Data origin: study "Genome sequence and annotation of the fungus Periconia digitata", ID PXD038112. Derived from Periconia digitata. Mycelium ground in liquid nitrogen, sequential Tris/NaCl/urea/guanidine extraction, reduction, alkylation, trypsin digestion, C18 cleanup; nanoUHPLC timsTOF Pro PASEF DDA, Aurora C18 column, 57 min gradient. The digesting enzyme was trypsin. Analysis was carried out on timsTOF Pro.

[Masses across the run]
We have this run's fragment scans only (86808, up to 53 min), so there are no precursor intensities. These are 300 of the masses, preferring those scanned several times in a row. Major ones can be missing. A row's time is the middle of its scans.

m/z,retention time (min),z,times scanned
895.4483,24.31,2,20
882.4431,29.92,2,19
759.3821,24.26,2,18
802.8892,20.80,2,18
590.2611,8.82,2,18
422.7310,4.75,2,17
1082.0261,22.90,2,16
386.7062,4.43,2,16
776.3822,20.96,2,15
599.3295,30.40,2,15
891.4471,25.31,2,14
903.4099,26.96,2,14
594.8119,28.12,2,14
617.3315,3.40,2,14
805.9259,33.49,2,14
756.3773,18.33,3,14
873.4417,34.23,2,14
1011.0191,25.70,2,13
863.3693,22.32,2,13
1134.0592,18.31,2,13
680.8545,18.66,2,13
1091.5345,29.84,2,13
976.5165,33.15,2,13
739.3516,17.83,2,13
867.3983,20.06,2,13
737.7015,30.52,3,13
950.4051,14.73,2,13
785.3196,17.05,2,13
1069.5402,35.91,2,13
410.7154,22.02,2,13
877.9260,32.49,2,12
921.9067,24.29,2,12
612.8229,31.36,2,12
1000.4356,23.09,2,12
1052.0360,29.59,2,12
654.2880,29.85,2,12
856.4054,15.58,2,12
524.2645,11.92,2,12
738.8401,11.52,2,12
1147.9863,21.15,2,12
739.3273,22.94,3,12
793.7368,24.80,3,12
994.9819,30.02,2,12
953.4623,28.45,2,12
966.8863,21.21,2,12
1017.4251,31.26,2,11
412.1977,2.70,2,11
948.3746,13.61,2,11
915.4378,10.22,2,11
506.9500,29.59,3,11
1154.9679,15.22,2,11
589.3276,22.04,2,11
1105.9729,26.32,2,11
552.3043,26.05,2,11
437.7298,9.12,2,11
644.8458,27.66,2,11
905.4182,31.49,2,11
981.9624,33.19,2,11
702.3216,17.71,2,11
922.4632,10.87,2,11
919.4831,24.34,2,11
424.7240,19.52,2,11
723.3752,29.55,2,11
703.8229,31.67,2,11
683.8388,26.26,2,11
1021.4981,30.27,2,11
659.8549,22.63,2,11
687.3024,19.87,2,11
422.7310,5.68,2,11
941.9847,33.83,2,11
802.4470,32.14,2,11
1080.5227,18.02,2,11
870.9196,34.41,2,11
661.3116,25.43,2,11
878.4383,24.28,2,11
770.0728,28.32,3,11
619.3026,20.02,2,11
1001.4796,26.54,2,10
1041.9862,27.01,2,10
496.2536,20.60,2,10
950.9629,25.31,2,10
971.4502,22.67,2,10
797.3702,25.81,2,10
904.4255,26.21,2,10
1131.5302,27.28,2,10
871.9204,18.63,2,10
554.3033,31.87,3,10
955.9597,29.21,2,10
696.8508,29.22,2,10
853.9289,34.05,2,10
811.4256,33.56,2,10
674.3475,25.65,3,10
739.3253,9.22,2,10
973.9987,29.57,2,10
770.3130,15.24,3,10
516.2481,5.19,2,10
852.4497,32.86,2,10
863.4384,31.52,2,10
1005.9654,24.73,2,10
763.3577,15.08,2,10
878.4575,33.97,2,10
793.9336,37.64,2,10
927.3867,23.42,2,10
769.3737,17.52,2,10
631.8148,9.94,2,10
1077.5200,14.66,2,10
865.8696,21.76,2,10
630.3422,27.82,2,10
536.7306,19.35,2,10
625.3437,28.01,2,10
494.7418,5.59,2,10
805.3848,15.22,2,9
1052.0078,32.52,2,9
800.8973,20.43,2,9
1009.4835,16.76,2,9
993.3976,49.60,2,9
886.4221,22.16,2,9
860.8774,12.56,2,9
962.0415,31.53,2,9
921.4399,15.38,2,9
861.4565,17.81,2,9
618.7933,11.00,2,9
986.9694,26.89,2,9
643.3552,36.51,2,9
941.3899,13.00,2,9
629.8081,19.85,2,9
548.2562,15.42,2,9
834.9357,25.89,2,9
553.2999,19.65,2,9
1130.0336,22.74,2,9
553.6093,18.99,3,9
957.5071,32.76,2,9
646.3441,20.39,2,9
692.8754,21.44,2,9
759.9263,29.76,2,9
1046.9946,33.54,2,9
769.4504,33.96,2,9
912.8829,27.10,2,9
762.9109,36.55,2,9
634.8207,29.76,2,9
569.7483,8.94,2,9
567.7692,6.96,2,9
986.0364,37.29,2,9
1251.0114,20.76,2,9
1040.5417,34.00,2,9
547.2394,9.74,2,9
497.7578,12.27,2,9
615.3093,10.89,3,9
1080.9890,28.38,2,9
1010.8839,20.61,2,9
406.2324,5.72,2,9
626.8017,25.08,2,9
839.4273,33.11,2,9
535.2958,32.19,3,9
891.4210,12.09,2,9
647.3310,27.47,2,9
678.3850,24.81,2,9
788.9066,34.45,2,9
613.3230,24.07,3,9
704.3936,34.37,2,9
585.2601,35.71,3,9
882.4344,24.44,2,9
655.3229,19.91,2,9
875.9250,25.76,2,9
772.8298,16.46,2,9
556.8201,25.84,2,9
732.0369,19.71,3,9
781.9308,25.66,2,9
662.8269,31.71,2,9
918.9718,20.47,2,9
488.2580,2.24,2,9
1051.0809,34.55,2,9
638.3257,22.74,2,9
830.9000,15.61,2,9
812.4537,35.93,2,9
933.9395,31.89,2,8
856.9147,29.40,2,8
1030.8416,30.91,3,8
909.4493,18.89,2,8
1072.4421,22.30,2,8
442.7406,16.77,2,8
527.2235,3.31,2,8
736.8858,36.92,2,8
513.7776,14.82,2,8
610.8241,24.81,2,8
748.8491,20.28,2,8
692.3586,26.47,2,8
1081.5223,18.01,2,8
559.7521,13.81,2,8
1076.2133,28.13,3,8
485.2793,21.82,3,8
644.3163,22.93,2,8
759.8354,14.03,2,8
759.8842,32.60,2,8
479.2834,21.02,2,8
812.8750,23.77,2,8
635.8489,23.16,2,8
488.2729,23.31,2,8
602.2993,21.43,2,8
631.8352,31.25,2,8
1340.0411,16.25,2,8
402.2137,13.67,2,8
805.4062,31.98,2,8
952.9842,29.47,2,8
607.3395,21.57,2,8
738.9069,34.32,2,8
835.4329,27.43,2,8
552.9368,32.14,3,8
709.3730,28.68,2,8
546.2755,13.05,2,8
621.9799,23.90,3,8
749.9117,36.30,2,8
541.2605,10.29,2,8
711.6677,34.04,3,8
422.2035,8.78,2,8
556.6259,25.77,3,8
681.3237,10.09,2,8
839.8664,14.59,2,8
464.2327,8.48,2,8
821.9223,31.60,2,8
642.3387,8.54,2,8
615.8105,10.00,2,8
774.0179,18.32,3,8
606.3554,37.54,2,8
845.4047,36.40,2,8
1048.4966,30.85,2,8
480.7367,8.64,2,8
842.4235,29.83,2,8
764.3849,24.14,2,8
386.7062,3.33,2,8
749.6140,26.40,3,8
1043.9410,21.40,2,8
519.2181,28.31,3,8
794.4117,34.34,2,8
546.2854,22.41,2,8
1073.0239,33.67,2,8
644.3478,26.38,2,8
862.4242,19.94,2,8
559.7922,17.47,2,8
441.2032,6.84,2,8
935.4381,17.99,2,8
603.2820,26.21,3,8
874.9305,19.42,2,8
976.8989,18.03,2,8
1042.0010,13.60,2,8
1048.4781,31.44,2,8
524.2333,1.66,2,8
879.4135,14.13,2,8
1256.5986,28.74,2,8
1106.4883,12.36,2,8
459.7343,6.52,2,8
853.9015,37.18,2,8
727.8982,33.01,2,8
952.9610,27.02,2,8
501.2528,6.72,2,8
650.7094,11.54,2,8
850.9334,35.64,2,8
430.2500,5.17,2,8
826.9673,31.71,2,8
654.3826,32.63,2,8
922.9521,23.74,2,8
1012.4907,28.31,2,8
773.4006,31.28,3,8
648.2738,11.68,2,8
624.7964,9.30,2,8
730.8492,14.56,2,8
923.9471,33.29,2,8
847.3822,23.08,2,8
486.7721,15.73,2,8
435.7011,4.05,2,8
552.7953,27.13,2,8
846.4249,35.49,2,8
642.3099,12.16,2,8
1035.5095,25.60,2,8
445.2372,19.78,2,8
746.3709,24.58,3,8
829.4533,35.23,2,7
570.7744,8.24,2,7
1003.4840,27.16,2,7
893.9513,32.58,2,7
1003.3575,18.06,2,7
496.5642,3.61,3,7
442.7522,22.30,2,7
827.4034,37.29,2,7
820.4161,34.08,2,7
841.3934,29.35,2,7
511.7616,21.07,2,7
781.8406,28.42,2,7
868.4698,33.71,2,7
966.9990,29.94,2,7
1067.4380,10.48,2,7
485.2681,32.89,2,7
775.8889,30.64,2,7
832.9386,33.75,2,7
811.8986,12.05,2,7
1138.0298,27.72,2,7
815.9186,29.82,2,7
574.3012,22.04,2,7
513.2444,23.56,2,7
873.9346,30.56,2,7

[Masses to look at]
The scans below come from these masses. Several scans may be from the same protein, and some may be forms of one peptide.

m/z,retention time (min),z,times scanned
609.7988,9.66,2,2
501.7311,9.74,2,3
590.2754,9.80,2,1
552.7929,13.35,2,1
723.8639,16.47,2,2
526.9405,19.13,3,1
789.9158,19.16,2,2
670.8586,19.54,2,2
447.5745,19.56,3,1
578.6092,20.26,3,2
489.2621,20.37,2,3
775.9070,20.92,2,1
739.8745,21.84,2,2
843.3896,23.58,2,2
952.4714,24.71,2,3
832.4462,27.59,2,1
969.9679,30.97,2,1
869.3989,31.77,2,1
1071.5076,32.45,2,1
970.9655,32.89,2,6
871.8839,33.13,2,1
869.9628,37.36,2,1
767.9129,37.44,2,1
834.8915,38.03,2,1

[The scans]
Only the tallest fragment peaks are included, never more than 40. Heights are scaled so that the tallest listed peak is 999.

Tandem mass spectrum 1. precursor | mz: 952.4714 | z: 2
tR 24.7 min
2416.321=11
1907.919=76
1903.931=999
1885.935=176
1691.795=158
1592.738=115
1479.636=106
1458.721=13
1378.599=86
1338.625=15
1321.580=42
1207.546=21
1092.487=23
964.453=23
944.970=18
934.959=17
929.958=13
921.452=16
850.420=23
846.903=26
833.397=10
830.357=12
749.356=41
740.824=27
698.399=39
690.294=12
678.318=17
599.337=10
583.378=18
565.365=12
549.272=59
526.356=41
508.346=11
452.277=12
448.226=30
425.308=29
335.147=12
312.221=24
Ranked matches: {"VIVITGDNQNTAETIC(+57.02)R": "almost certain"}
Protein: Calcium-transporting ATPase (PDIGIT_LOCUS15074, A0A9W4UU39)
Assigned peaks: 312.221 = b3, 335.147 = y2, 425.308 = b4, 448.226 = y3, 508.346 = b5-H2O, 526.356 = b5, 549.272 = y4, 565.365 = b6-H2O, 583.378 = b6, 678.318 = y5, 698.399 = b7, 749.356 = y6, 833.397 = y7-NH3, 850.420 = y7, 964.453 = y8, 1092.487 = y9, 1321.580 = y11, 1338.625 = b13-NH3, 1378.599 = y12, 1479.636 = y13, 1592.738 = y14, 1691.795 = y15, 1903.931 = parent

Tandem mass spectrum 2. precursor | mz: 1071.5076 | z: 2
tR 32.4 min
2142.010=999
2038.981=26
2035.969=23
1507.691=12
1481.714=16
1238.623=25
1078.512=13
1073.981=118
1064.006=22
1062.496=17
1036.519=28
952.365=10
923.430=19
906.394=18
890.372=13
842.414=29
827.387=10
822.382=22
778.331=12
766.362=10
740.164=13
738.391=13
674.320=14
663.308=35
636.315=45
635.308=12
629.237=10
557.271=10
Ranked matches: {"SNSFNIDQSILTGESESVSK": "highly likely"}
Protein: Calcium-transporting ATPase (PDIGIT_LOCUS15074, A0A9W4UU39)
Assigned peaks: 636.315 = y6, 663.308 = b6, 778.331 = b7, 822.382 = y8, 906.394 = b8, 923.430 = y9, 1036.519 = y10, 1062.496 = parent-H2O++, 2142.010 = parent

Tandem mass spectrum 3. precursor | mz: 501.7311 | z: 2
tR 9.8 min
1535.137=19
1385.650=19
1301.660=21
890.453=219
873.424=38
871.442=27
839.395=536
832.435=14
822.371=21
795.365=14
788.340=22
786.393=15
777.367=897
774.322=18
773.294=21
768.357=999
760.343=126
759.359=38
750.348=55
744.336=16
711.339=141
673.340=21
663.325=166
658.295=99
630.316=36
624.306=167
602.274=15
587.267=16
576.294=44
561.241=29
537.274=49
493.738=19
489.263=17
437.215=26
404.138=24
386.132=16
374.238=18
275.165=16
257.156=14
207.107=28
Ranked matches: {"YAGSSTNFR": "almost certain"}
Protein: serine--tRNA ligase (PDIGIT_LOCUS6371, A0A9W4XIY0)
Assigned peaks: 537.274 = y4, 624.306 = y5, 711.339 = y6, 750.348 = y7-H2O, 768.357 = y7, 822.371 = y8-NH3, 839.395 = y8
Further peaks fit a co-eluting peptide: IINSSDVQK, 2+, precursor 502.27. Ions: 374.238 = y3, 489.263 = y4, 576.294 = y5, 663.325 = y6, 777.367 = y7, 890.453 = y8

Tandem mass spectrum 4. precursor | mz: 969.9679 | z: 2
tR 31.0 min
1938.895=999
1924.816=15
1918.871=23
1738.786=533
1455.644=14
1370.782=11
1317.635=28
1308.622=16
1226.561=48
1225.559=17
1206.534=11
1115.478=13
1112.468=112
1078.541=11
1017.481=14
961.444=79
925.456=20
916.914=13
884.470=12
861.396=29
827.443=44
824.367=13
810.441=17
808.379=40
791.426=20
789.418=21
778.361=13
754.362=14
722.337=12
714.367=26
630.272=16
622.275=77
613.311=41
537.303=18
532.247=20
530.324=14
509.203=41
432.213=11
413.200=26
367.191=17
Ranked matches: {"SLPSVETLGSC(+57.02)SVIC(+57.02)SDK": "highly likely"}
Protein: Calcium-transporting ATPase (PDIGIT_LOCUS15074, A0A9W4UU39)
Assigned peaks: 367.191 = b4-H2O, 413.200 = PSVE internal, 509.203 = y4, 613.311 = b6, 622.275 = y5, 714.367 = b7, 808.379 = y7, 827.443 = b8, 861.396 = y16-NH3++, 884.470 = b9, 961.444 = parent-NH3++, 1112.468 = y10, 1225.559 = y11, 1317.635 = b13, 1455.644 = y13, 1738.786 = y16

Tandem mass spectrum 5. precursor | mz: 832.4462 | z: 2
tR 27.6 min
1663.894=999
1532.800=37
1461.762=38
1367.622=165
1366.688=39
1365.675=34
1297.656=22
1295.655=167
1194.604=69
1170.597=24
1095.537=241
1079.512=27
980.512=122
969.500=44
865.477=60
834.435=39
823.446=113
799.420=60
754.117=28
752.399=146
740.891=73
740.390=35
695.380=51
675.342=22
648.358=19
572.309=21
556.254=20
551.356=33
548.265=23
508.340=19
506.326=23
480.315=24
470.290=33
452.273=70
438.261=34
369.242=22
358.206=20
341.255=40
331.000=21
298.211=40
Ranked matches: {"LALATVDDIGSNPHLK": "almost certain"}
Protein: Calcium-transporting ATPase (PDIGIT_LOCUS15074, A0A9W4UU39)
Assigned peaks: 298.211 = b3, 470.290 = b5, 551.356 = b6-H2O, 675.342 = y13-NH3++, 695.380 = y6, 740.390 = y14++, 752.399 = y7, 799.420 = b8, 823.446 = parent-H2O++, 865.477 = y8, 980.512 = y9, 1095.537 = y10, 1170.597 = b12, 1194.604 = y11, 1295.655 = y12, 1366.688 = y13, 1461.762 = y14-H2O, 1532.800 = y15-H2O, 1663.894 = parent

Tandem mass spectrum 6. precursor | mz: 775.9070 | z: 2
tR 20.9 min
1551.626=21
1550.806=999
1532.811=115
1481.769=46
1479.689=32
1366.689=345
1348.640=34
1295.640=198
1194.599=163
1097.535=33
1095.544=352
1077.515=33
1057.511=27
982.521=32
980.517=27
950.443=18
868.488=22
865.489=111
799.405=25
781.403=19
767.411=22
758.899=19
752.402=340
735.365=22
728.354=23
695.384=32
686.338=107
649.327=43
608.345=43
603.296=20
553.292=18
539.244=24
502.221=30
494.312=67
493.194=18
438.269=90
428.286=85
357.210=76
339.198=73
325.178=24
Compared with scan 5, this peptide measures about 113.08 Da lighter. Shared peaks include scan 5's y6, y7, y8, y9, y10, y11, y12 and y13. Moved by the same mass: scan 5's b5 to 357.210 (b4 here), b8 to 686.338 (b7 here), b12 to 1057.511 (b11 here).
Ranked matches: {"ALATVDDIGSNPHLK": "almost certain"}
Protein: Calcium-transporting ATPase (PDIGIT_LOCUS15074, A0A9W4UU39)
Assigned peaks: 339.198 = b4-H2O, 357.210 = b4, 438.269 = b5-H2O, 494.312 = y4, 553.292 = b6-H2O, 608.345 = y5, 686.338 = b7, 695.384 = y6, 735.365 = y7-NH3, 752.402 = y7, 767.411 = parent-NH3++, 781.403 = b8-H2O, 799.405 = b8, 865.489 = y8, 980.517 = y9, 1057.511 = b11, 1077.515 = y10-H2O, 1095.544 = y10, 1194.599 = y11, 1295.640 = y12, 1366.689 = y13, 1550.806 = parent

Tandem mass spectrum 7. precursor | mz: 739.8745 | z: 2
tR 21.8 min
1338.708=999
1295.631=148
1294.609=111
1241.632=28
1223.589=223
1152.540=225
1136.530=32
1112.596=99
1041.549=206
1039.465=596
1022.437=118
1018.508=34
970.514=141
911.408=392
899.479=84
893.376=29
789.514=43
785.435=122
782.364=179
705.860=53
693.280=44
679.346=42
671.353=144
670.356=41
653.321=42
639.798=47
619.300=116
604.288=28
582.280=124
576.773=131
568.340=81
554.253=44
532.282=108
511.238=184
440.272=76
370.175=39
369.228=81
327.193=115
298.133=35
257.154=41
Ranked matches: {"AIAALQEYSANEAK": "almost certain"}
Protein: Calcium-transporting ATPase (PDIGIT_LOCUS15074, A0A9W4UU39)
Assigned peaks: 511.238 = y9-H2O++, 532.282 = y5, 568.340 = b6, 576.773 = y10++, 619.300 = y6, 782.364 = y7, 893.376 = y8-H2O, 911.408 = y8, 1018.508 = b10, 1022.437 = y9-NH3, 1039.465 = y9, 1152.540 = y10, 1223.589 = y11, 1294.609 = y12

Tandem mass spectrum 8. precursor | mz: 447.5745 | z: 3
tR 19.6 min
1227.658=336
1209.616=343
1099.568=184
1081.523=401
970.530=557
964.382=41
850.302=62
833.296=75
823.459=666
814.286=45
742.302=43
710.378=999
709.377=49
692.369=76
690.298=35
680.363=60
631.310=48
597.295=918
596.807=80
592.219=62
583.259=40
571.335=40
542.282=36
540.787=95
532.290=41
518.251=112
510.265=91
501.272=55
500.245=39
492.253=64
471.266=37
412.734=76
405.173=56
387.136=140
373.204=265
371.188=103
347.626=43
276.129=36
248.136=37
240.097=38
Ranked matches: {"IEQFLISHPEK": "almost certain"}
Protein: serine--tRNA ligase (PDIGIT_LOCUS6371, A0A9W4XIY0)
Assigned peaks: 371.188 = b3, 373.204 = y3, 405.173 = EQF internal, 492.253 = y4-H2O, 500.245 = b4-H2O, 510.265 = y4, 518.251 = b4, 540.787 = y9-H2O++, 597.295 = y5, 692.369 = y6-H2O, 710.378 = y6, 823.459 = y7, 970.530 = y8, 1209.616 = y10-H2O

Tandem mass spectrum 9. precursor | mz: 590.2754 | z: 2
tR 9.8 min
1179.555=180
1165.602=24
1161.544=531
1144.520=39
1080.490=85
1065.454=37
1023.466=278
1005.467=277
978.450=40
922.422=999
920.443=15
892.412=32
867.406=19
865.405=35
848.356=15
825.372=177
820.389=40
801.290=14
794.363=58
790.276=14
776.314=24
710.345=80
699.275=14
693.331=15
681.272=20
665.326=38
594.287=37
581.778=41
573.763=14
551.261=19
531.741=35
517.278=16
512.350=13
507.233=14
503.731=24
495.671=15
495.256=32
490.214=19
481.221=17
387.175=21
Ranked matches: {"VGTPDQSYNAK": "highly likely"}
Protein: Calcium-transporting ATPase (PDIGIT_LOCUS15074, A0A9W4UU39)
Assigned peaks: 495.256 = y4, 503.731 = y9-NH3++, 531.741 = y10-H2O++, 710.345 = y6, 825.372 = y7, 922.422 = y8, 1005.467 = y9-H2O, 1023.466 = y9, 1080.490 = y10, 1179.555 = parent

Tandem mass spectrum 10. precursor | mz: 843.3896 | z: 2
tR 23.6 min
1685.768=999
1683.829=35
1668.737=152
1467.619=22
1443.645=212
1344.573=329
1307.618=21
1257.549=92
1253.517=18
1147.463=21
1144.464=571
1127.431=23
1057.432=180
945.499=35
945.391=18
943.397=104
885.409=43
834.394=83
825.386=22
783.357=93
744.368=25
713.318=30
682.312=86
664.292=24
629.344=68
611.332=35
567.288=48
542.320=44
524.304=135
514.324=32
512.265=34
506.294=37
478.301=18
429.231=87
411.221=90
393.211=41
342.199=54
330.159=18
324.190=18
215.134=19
Ranked matches: {"ELVSISNC(+57.02)TDYQTR": "almost certain"}
Protein: serine--tRNA ligase (PDIGIT_LOCUS6371, A0A9W4XIY0)
Assigned peaks: 215.134 = a2, 324.190 = b3-H2O, 342.199 = b3, 411.221 = b4-H2O, 429.231 = b4, 514.324 = a5, 524.304 = b5-H2O, 542.320 = b5, 567.288 = y4, 611.332 = b6-H2O, 629.344 = b6, 664.292 = y5-H2O, 682.312 = y5, 713.318 = y12-H2O++, 783.357 = y6, 834.394 = parent-H2O++, 885.409 = b8-H2O, 943.397 = y7, 1057.432 = y8, 1127.431 = y9-NH3, 1144.464 = y9, 1257.549 = y10, 1344.573 = y11, 1443.645 = y12, 1685.768 = parent

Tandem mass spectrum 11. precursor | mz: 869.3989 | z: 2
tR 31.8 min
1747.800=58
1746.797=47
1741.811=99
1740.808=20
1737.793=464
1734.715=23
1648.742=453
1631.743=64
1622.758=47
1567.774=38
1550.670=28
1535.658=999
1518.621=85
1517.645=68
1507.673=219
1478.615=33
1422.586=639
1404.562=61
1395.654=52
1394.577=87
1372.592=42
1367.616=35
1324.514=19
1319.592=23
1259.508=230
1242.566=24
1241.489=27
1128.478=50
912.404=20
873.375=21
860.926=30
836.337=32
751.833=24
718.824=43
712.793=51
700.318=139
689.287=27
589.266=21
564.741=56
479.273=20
Ranked matches: {"VAGDKNDPDSEMYLIA": "almost certain"}
Protein: serine--tRNA ligase (PDIGIT_LOCUS6371, A0A9W4XIY0)
Assigned peaks: 564.741 = b11++, 700.318 = b7, 912.404 = b9, 1128.478 = b11, 1241.489 = b12-H2O, 1259.508 = b12, 1394.577 = a13, 1395.654 = y12, 1404.562 = b13-H2O, 1422.586 = b13, 1507.673 = a14, 1517.645 = b14-H2O, 1518.621 = b14-NH3, 1535.658 = b14, 1550.670 = y14-NH3, 1631.743 = b15-NH3, 1648.742 = b15, 1737.793 = parent

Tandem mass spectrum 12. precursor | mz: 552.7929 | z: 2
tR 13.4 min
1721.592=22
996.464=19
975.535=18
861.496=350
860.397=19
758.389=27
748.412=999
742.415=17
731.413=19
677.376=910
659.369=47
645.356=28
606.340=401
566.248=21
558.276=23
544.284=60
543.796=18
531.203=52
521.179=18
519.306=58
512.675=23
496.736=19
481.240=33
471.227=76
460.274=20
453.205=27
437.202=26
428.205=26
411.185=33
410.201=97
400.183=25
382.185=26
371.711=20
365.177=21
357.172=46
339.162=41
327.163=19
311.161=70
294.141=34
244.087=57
Ranked matches: {"ENLAASSATIK": "almost certain"}
Protein: Calcium-transporting ATPase (PDIGIT_LOCUS15074, A0A9W4UU39)
Assigned peaks: 244.087 = b2, 339.162 = b3-H2O, 357.172 = b3, 410.201 = b4-H2O, 411.185 = b4-NH3, 428.205 = b4, 481.240 = b5-H2O, 519.306 = y5, 544.284 = parent-NH3++, 606.340 = y6, 659.369 = y7-H2O, 677.376 = y7, 748.412 = y8, 861.496 = y9, 975.535 = y10

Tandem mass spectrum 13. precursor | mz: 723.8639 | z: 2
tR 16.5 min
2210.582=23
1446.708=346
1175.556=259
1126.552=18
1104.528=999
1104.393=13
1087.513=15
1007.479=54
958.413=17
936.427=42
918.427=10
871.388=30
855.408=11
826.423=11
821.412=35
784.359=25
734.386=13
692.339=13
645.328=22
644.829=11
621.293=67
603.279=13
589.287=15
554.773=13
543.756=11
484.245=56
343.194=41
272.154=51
Ranked matches: {"SALAPADSLHYSSK": "almost certain"}
Protein: Calcium-transporting ATPase (PDIGIT_LOCUS15074, A0A9W4UU39)
Assigned peaks: 343.194 = b4, 484.245 = y4, 543.756 = y10-H2O++, 554.773 = b11-H2O++, 603.279 = y5-H2O, 621.293 = y5, 644.829 = y12++, 734.386 = y6, 821.412 = y7, 826.423 = b9, 918.427 = y8-H2O, 936.427 = y8, 1007.479 = y9, 1087.513 = y10-NH3, 1104.528 = y10, 1126.552 = b11, 1175.556 = y11, 1446.708 = parent

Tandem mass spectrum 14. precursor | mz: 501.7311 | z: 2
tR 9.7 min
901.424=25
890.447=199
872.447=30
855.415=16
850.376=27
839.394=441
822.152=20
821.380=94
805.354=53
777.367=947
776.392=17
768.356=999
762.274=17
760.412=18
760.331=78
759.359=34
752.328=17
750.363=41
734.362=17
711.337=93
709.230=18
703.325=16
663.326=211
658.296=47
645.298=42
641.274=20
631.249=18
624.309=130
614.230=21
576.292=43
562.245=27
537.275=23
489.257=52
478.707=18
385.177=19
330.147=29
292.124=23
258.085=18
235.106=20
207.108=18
The same precursor as scan 3 and at about the same time. Shared peaks include scan 3's y4, y5, y6, y7 and y8.
Ranked matches: {"YAGSSTNFR": "almost certain"}
Protein: serine--tRNA ligase (PDIGIT_LOCUS6371, A0A9W4XIY0)
Assigned peaks: 207.108 = a2, 235.106 = b2, 292.124 = b3, 537.275 = y4, 624.309 = y5, 711.337 = y6, 768.356 = y7, 821.380 = y8-H2O, 839.394 = y8
Further peaks fit a co-eluting peptide: IINSSDVQK, 2+, precursor 502.27. Ions: 576.292 = y5, 663.326 = y6, 777.367 = y7, 890.447 = y8

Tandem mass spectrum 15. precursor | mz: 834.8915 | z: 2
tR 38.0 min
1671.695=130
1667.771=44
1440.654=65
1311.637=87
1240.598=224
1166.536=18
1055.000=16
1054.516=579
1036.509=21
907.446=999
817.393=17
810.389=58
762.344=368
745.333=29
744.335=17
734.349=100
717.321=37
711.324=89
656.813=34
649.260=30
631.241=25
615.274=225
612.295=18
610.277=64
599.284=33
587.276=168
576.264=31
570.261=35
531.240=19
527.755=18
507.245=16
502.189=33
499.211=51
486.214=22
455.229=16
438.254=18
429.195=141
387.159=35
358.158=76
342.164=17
Ranked matches: {"DLEAWFPVTGGGEYK": "almost certain"}
Protein: serine--tRNA ligase (PDIGIT_LOCUS6371, A0A9W4XIY0)
Assigned peaks: 358.158 = b3, 429.195 = b4, 527.755 = y10++, 587.276 = a5, 610.277 = y6, 612.295 = y11-NH3++, 615.274 = b5, 711.324 = y7, 734.349 = a6, 744.335 = b6-H2O, 762.344 = b6, 810.389 = y8, 907.446 = y9, 1036.509 = y10-H2O, 1054.516 = y10, 1240.598 = y11, 1311.637 = y12, 1440.654 = y13

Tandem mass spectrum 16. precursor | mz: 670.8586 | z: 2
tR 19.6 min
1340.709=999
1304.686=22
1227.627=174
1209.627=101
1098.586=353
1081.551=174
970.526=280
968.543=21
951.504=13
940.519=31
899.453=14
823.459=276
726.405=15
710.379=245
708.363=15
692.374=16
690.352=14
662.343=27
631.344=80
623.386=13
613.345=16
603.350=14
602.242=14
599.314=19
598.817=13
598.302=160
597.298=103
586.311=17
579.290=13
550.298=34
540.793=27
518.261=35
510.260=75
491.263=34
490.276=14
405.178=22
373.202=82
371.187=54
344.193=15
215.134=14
Same neutral mass as scan 8, at another charge and at about the same time. The peaks in common include that scan's b3, b4, y3, y4, y5, y6, y7 and y8.
Ranked matches: {"IEQFLISHPEK": "almost certain"}
Protein: serine--tRNA ligase (PDIGIT_LOCUS6371, A0A9W4XIY0)
Assigned peaks: 215.134 = a2, 371.187 = b3, 373.202 = y3, 510.260 = y4, 518.261 = b4, 540.793 = y9-H2O++, 579.290 = y5-H2O, 597.298 = y5, 613.345 = b5-H2O, 631.344 = b5, 662.343 = parent-NH3++, 692.374 = y6-H2O, 710.379 = y6, 726.405 = b6-H2O, 823.459 = y7, 951.504 = b8-NH3, 970.526 = y8, 1081.551 = y9-NH3, 1098.586 = y9, 1209.627 = y10-H2O, 1227.627 = y10, 1340.709 = parent

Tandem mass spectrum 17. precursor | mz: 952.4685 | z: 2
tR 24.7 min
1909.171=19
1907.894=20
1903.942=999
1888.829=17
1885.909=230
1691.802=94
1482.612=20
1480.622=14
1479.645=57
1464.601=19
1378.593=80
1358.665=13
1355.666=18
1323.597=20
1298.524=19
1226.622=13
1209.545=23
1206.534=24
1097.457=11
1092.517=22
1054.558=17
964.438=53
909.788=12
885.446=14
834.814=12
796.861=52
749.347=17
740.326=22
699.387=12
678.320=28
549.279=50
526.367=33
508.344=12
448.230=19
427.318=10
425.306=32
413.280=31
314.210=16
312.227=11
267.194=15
The same precursor as scan 1 and at about the same time. Shared peaks include that scan's y3, y4, y5, y6, y8, y12, y13 and y15.
Ranked matches: {"VIVITGDNQNTAETIC(+57.02)R": "almost certain"}
Protein: Calcium-transporting ATPase (PDIGIT_LOCUS15074, A0A9W4UU39)
Assigned peaks: 312.227 = b3, 425.306 = b4, 448.230 = y3, 508.344 = b5-H2O, 526.367 = b5, 549.279 = y4, 678.320 = y5, 740.326 = y13++, 749.347 = y6, 796.861 = y14++, 964.438 = y8, 1054.558 = b10, 1092.517 = y9, 1206.534 = y10, 1226.622 = b12, 1355.666 = b13, 1378.593 = y12, 1479.645 = y13, 1691.802 = y15, 1903.942 = parent

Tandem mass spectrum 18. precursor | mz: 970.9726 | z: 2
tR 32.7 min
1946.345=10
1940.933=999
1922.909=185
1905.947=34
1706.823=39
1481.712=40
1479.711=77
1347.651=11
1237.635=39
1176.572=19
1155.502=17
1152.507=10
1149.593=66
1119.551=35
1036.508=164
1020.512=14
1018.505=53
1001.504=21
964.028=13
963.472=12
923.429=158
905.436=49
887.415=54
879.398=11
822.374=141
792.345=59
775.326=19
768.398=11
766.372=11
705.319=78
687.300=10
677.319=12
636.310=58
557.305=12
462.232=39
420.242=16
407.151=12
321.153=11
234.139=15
Against scan 2, the neutral mass is about 201.07 Da lighter. The peaks in common include that scan's y6, y8, y9 and y10. Moved by the same mass: scan 2's b6 to 462.232 (b4 here), b8 to 705.319 (b6 here).
Ranked matches: {"SFNIDQSILTGESESVSK": "almost certain"}
Protein: Calcium-transporting ATPase (PDIGIT_LOCUS15074, A0A9W4UU39)
Assigned peaks: 234.139 = y2, 321.153 = a3, 420.242 = y4, 462.232 = b4, 636.310 = y6, 677.319 = a6, 687.300 = b6-H2O, 705.319 = b6, 775.326 = b7-NH3, 792.345 = b7, 822.374 = y8, 887.415 = b8-H2O, 905.436 = b8, 923.429 = y9, 1001.504 = b9-NH3, 1018.505 = b9, 1036.508 = y10, 1119.551 = b10, 1149.593 = y11, 1176.572 = b11, 1347.651 = y13-NH3, 1479.711 = y14, 1706.823 = y16, 1940.933 = parent

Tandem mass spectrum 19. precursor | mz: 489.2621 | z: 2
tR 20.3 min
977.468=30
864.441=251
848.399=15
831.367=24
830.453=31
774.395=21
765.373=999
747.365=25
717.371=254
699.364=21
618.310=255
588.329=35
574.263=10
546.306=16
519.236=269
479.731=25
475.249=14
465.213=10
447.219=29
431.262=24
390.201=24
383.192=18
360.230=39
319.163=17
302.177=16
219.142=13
Ranked matches: {"IVFVAEDGK": "almost certain"}
Protein: Calcium-transporting ATPase (PDIGIT_LOCUS15074, A0A9W4UU39)
Assigned peaks: 319.163 = y3, 360.230 = b3, 383.192 = y7++, 447.219 = FVAE internal, 519.236 = y5, 618.310 = y6, 747.365 = y7-H2O, 765.373 = y7, 774.395 = b7, 864.441 = y8
Further peaks fit a co-eluting peptide: FIELAEQK, 2+, precursor 489.26. Ions: 390.201 = b3, 475.249 = y4, 588.329 = y5, 717.371 = y6, 830.453 = y7

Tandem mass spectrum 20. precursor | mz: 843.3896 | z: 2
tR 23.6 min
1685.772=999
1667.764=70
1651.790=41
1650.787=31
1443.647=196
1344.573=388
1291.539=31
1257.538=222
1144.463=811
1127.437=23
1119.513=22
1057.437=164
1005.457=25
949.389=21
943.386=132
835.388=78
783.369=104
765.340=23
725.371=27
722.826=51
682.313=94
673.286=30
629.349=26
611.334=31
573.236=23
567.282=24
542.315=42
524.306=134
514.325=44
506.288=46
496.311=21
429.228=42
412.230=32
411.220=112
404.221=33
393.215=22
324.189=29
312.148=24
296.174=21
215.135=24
The same precursor as scan 10 and at about the same time. The peaks in common include scan 10's y5, y6, y7, y8, y9, y10, y11 and y12.
Ranked matches: {"ELVSISNC(+57.02)TDYQTR": "almost certain"}
Protein: serine--tRNA ligase (PDIGIT_LOCUS6371, A0A9W4XIY0)
Assigned peaks: 215.135 = a2, 324.189 = b3-H2O, 404.221 = y3, 411.220 = b4-H2O, 429.228 = b4, 524.306 = b5-H2O, 542.315 = b5, 567.282 = y4, 611.334 = b6-H2O, 629.349 = b6, 682.313 = y5, 725.371 = b7-H2O, 765.340 = y6-H2O, 783.369 = y6, 943.386 = y7, 1057.437 = y8, 1119.513 = b10, 1127.437 = y9-NH3, 1144.463 = y9, 1257.538 = y10, 1344.573 = y11, 1443.647 = y12, 1685.772 = parent

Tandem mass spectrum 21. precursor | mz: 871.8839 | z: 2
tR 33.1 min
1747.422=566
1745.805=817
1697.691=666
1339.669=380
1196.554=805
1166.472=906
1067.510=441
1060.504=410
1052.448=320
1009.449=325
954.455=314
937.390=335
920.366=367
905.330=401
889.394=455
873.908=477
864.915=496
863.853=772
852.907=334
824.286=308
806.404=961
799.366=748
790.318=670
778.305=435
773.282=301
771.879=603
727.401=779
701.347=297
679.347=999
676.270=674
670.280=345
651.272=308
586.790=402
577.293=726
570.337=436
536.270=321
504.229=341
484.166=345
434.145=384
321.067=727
Ranked matches: {"C(+57.02)C(+57.02)LLENFQTPEGFK": "almost certain"}
Protein: serine--tRNA ligase (PDIGIT_LOCUS6371, A0A9W4XIY0)
Assigned peaks: 321.067 = b2, 434.145 = b3, 577.293 = y5, 676.270 = b5, 773.282 = b6-NH3, 790.318 = b6, 806.404 = y7, 920.366 = b7-NH3, 937.390 = b7, 1067.510 = y9, 1166.472 = b9, 1196.554 = y10

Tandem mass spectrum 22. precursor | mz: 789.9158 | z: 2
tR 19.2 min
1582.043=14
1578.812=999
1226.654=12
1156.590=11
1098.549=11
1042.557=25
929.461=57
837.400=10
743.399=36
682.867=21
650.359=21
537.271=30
Ranked matches: {"SGAHALIGEPTEGALR": "highly likely"}
Protein: Calcium-transporting ATPase (PDIGIT_LOCUS15074, A0A9W4UU39)
Assigned peaks: 537.271 = b6, 650.359 = b7, 743.399 = y7, 929.461 = y9, 1042.557 = y10, 1226.654 = y12, 1578.812 = parent

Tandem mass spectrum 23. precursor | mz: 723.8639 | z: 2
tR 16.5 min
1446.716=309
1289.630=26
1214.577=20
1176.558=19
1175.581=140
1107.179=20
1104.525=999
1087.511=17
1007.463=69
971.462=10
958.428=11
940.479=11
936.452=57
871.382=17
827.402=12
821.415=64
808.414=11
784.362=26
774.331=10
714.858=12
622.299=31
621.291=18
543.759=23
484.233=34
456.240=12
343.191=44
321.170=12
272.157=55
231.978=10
The same precursor as scan 13 and at about the same time. Shared peaks include scan 13's b4, y4, y5, y7, y9, y10 and y11.
Ranked matches: {"SALAPADSLHYSSK": "almost certain"}
Protein: Calcium-transporting ATPase (PDIGIT_LOCUS15074, A0A9W4UU39)
Assigned peaks: 272.157 = b3, 321.170 = y3, 343.191 = b4, 484.233 = y4, 543.759 = y10-H2O++, 621.291 = y5, 714.858 = parent-H2O++, 808.414 = b9-H2O, 821.415 = y7, 936.452 = y8, 1007.463 = y9, 1087.511 = y10-NH3, 1104.525 = y10, 1175.581 = y11

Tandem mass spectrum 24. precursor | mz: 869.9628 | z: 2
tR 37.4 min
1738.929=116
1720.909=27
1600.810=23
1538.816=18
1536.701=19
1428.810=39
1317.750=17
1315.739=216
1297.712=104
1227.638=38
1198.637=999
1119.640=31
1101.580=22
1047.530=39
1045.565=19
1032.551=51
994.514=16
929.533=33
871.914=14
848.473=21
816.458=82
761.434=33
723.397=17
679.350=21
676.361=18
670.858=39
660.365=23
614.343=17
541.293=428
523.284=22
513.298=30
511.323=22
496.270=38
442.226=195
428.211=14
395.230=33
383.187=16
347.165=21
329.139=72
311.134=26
Ranked matches: {"AEQLVPGDIVSVAIGDR": "highly likely"}
Protein: Calcium-transporting ATPase (PDIGIT_LOCUS15074, A0A9W4UU39)
Assigned peaks: 311.134 = b3-H2O, 329.139 = b3, 347.165 = y3, 383.187 = PGDI internal, 442.226 = b4, 513.298 = a5, 523.284 = b5-H2O, 541.293 = b5, 816.458 = y8, 929.533 = y9, 1101.580 = y11, 1198.637 = y12, 1297.712 = y13, 1738.929 = parent

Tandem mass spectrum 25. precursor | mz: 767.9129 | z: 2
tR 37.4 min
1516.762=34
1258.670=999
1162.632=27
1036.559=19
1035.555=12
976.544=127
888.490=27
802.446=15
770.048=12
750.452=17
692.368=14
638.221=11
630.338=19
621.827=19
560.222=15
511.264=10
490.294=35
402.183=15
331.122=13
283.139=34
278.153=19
Ranked matches: {"YIPGQPEFLPFVK": "highly likely"}
Protein: serine--tRNA ligase (PDIGIT_LOCUS6371, A0A9W4XIY0)
Assigned peaks: 283.139 = PGQ internal, 490.294 = y4, 750.452 = y6, 976.544 = y8, 1258.670 = y11
Further peaks fit a co-eluting peptide: GGSEAVFPVLQEFR, 2+, precursor 768.40. Ions: 331.122 = b4, 692.368 = y5, 888.490 = y7, 1035.555 = y8

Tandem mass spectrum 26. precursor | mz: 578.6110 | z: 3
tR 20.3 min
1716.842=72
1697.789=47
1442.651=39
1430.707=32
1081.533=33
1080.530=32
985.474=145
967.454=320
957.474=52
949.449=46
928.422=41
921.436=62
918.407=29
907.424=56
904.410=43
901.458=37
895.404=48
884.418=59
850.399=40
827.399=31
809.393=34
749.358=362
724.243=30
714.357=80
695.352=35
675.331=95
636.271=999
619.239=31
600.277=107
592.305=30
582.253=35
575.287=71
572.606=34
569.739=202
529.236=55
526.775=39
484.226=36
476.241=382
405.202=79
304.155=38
Ranked matches: {"EYVHALNGTLC(+57.02)ATER": "almost certain"}
Protein: serine--tRNA ligase (PDIGIT_LOCUS6371, A0A9W4XIY0)
Assigned peaks: 304.155 = y2, 405.202 = y3, 476.241 = y4, 484.226 = b9-H2O++, 529.236 = b4, 572.606 = parent-H2O+++, 582.253 = b5-H2O, 600.277 = b5, 619.239 = y5-NH3, 636.271 = y5, 695.352 = b6-H2O, 749.358 = y6, 809.393 = b7-H2O, 827.399 = b7, 850.399 = y7, 884.418 = b8, 907.424 = y8, 957.474 = a9, 967.454 = b9-H2O, 985.474 = b9, 1080.530 = b10-H2O, 1081.533 = b10-NH3

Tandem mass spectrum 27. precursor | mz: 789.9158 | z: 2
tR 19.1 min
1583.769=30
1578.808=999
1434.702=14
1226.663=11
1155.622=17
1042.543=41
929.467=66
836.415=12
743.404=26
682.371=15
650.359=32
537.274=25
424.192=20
Same precursor as scan 22 and at about the same time. Recurring here: that scan's b6, b7, y7, y9, y10 and y12.
Ranked matches: {"SGAHALIGEPTEGALR": "highly likely"}
Protein: Calcium-transporting ATPase (PDIGIT_LOCUS15074, A0A9W4UU39)
Assigned peaks: 424.192 = b5, 537.274 = b6, 650.359 = b7, 682.371 = y13++, 743.404 = y7, 836.415 = b9, 929.467 = y9, 1042.543 = y10, 1155.622 = y11, 1226.663 = y12, 1578.808 = parent

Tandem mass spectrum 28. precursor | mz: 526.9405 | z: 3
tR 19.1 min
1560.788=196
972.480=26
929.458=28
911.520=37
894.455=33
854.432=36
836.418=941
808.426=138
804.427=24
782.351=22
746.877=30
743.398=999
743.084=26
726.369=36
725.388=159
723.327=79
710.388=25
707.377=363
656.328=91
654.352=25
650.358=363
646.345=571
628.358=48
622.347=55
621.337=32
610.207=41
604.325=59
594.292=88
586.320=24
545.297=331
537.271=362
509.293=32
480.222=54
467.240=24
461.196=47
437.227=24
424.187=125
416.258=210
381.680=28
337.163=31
Same neutral mass as scan 22, at another charge and at about the same time. Shared peaks include that scan's b6, b7, y7 and y9.
Ranked matches: {"SGAHALIGEPTEGALR": "almost certain"}
Protein: Calcium-transporting ATPase (PDIGIT_LOCUS15074, A0A9W4UU39)
Assigned peaks: 416.258 = y4, 424.187 = b5, 467.240 = b10++, 537.271 = b6, 545.297 = y5, 646.345 = y6, 650.358 = b7, 707.377 = b8, 725.388 = y7-H2O, 726.369 = y7-NH3, 743.398 = y7, 808.426 = a9, 836.418 = b9, 854.432 = y8-H2O, 929.458 = y9

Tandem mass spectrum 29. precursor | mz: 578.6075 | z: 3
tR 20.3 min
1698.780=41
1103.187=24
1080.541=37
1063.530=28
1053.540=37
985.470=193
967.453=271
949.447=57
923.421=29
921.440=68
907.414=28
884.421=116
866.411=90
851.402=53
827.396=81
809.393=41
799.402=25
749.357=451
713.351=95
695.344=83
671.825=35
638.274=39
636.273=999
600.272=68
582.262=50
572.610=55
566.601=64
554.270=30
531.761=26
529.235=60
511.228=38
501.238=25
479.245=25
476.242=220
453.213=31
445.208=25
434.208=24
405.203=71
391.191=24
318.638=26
Same precursor as scan 26 and at about the same time. Shared peaks include that scan's b7, b8, b9, y3, y4, y5, y6 and y8.
Ranked matches: {"EYVHALNGTLC(+57.02)ATER": "almost certain"}
Protein: serine--tRNA ligase (PDIGIT_LOCUS6371, A0A9W4XIY0)
Assigned peaks: 318.638 = y5++, 405.203 = y3, 434.208 = b8-NH3++, 445.208 = y8-H2O++, 476.242 = y4, 501.238 = a4, 511.228 = b4-H2O, 529.235 = b4, 572.610 = parent-H2O+++, 582.262 = b5-H2O, 600.272 = b5, 636.273 = y5, 671.825 = y12++, 695.344 = b6-H2O, 713.351 = b6, 749.357 = y6, 799.402 = a7, 809.393 = b7-H2O, 827.396 = b7, 866.411 = b8-H2O, 884.421 = b8, 907.414 = y8, 967.453 = b9-H2O, 985.470 = b9, 1080.541 = b10-H2O

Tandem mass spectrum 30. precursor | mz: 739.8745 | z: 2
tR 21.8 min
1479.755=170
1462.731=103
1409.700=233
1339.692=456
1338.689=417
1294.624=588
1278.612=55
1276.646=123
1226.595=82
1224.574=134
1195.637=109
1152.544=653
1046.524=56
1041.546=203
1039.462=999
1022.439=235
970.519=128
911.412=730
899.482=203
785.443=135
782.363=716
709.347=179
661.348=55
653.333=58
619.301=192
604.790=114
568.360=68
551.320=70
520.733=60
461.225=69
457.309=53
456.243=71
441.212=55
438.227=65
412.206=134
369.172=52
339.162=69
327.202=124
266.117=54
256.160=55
Same precursor as scan 7 and at about the same time. Recurring here: scan 7's y6, y7, y8, y9, y10 and y12.
Ranked matches: {"AIAALQEYSANEAK": "highly likely"}
Protein: Calcium-transporting ATPase (PDIGIT_LOCUS15074, A0A9W4UU39)
Assigned peaks: 256.160 = b3, 327.202 = b4, 551.320 = b6-NH3, 619.301 = y6, 782.363 = y7, 911.412 = y8, 1022.439 = y9-NH3, 1039.462 = y9, 1152.544 = y10, 1294.624 = y12

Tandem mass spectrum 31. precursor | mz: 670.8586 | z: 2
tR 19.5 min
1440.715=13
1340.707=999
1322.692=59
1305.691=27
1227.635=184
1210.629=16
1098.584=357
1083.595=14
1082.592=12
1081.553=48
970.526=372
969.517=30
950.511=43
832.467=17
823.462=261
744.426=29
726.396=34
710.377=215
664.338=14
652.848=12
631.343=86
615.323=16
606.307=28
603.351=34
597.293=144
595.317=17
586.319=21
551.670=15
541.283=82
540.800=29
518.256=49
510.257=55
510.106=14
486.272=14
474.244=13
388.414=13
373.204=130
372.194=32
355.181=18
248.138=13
Same precursor as scan 16 and at about the same time. The peaks in common include that scan's y3, y4, y5, y6, y7, y8, y9 and y10.
Ranked matches: {"IEQFLISHPEK": "almost certain"}
Protein: serine--tRNA ligase (PDIGIT_LOCUS6371, A0A9W4XIY0)
Assigned peaks: 373.204 = y3, 510.257 = y4, 518.256 = b4, 541.283 = y9-NH3++, 597.293 = y5, 631.343 = b5, 710.377 = y6, 744.426 = b6, 823.462 = y7, 950.511 = b8-H2O, 970.526 = y8, 1081.553 = y9-NH3, 1098.584 = y9, 1227.635 = y10, 1340.707 = parent

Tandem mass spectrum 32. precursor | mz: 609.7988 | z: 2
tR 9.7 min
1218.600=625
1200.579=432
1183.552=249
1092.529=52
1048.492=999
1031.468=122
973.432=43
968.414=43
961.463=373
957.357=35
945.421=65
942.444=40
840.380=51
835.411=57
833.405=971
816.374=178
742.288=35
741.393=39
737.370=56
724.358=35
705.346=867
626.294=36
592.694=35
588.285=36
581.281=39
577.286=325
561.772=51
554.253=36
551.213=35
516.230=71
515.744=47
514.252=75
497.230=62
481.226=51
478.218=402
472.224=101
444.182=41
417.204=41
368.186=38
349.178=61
Ranked matches: {"GLSQQQVESSR": "almost certain"}
Protein: Calcium-transporting ATPase (PDIGIT_LOCUS15074, A0A9W4UU39)
Assigned peaks: 349.178 = y3, 368.186 = b4-H2O, 417.204 = y7++, 472.224 = y8-H2O++, 478.218 = y4, 481.226 = y8++, 497.230 = b5-NH3, 514.252 = b5, 515.744 = y9-H2O++, 516.230 = y9-NH3++, 577.286 = y5, 581.281 = y10++, 705.346 = y6, 724.358 = b7-NH3, 741.393 = b7, 816.374 = y7-NH3, 833.405 = y7, 961.463 = y8, 1031.468 = y9-NH3, 1048.492 = y9, 1218.600 = parent

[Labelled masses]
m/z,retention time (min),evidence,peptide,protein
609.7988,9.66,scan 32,GLSQQQVESSR,Calcium-transporting ATPase (A0A9W4UU39)
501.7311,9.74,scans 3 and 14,YAGSSTNFR,serine--tRNA ligase (A0A9W4XIY0)
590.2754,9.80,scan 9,VGTPDQSYNAK,Calcium-transporting ATPase (A0A9W4UU39)
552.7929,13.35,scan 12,ENLAASSATIK,Calcium-transporting ATPase (A0A9W4UU39)
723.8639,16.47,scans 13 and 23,SALAPADSLHYSSK,Calcium-transporting ATPase (A0A9W4UU39)
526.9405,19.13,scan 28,SGAHALIGEPTEGALR,Calcium-transporting ATPase (A0A9W4UU39)
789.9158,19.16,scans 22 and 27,SGAHALIGEPTEGALR,Calcium-transporting ATPase (A0A9W4UU39)
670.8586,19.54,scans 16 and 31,IEQFLISHPEK,serine--tRNA ligase (A0A9W4XIY0)
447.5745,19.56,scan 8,IEQFLISHPEK,serine--tRNA ligase (A0A9W4XIY0)
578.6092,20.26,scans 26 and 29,EYVHALNGTLC(+57.02)ATER,serine--tRNA ligase (A0A9W4XIY0)
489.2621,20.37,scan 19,IVFVAEDGK,Calcium-transporting ATPase (A0A9W4UU39)
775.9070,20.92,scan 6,ALATVDDIGSNPHLK,Calcium-transporting ATPase (A0A9W4UU39)
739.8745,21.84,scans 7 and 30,AIAALQEYSANEAK,Calcium-transporting ATPase (A0A9W4UU39)
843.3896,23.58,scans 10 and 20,ELVSISNC(+57.02)TDYQTR,serine--tRNA ligase (A0A9W4XIY0)
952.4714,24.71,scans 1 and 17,VIVITGDNQNTAETIC(+57.02)R,Calcium-transporting ATPase (A0A9W4UU39)
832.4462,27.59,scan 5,LALATVDDIGSNPHLK,Calcium-transporting ATPase (A0A9W4UU39)
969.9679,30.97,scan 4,SLPSVETLGSC(+57.02)SVIC(+57.02)SDK,Calcium-transporting ATPase (A0A9W4UU39)
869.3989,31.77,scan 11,VAGDKNDPDSEMYLIA,serine--tRNA ligase (A0A9W4XIY0)
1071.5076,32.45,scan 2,SNSFNIDQSILTGESESVSK,Calcium-transporting ATPase (A0A9W4UU39)
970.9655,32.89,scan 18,SFNIDQSILTGESESVSK,Calcium-transporting ATPase (A0A9W4UU39)
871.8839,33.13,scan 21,C(+57.02)C(+57.02)LLENFQTPEGFK,serine--tRNA ligase (A0A9W4XIY0)
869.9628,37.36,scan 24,AEQLVPGDIVSVAIGDR,Calcium-transporting ATPase (A0A9W4UU39)
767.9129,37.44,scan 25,YIPGQPEFLPFVK,serine--tRNA ligase (A0A9W4XIY0)
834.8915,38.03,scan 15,DLEAWFPVTGGGEYK,serine--tRNA ligase (A0A9W4XIY0)

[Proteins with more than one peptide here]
- Scans 1, 2, 4, 5, 6, 7, 9, 12, 13, 17, 18, 19, 22, 23, 24, 27, 28, 30 and 32: 14 peptides of Calcium-transporting ATPase (PDIGIT_LOCUS15074, A0A9W4UU39). These scans cover residues 23-33, 114-127, 139-155, 167-186, 331-348, 362-370, 396-406, 426-441, 447-457, 459-472, 555-570 and 615-631 of its 1009 residues.
- Scans 3, 8, 10, 11, 14, 15, 16, 20, 21, 25, 26, 29 and 31: 8 peptides of serine--tRNA ligase (PDIGIT_LOCUS6371, A0A9W4XIY0). These scans cover residues 228-243, 267-275, 297-307, 372-400, 417-431, 434-447 and 455-467 of its 483 residues.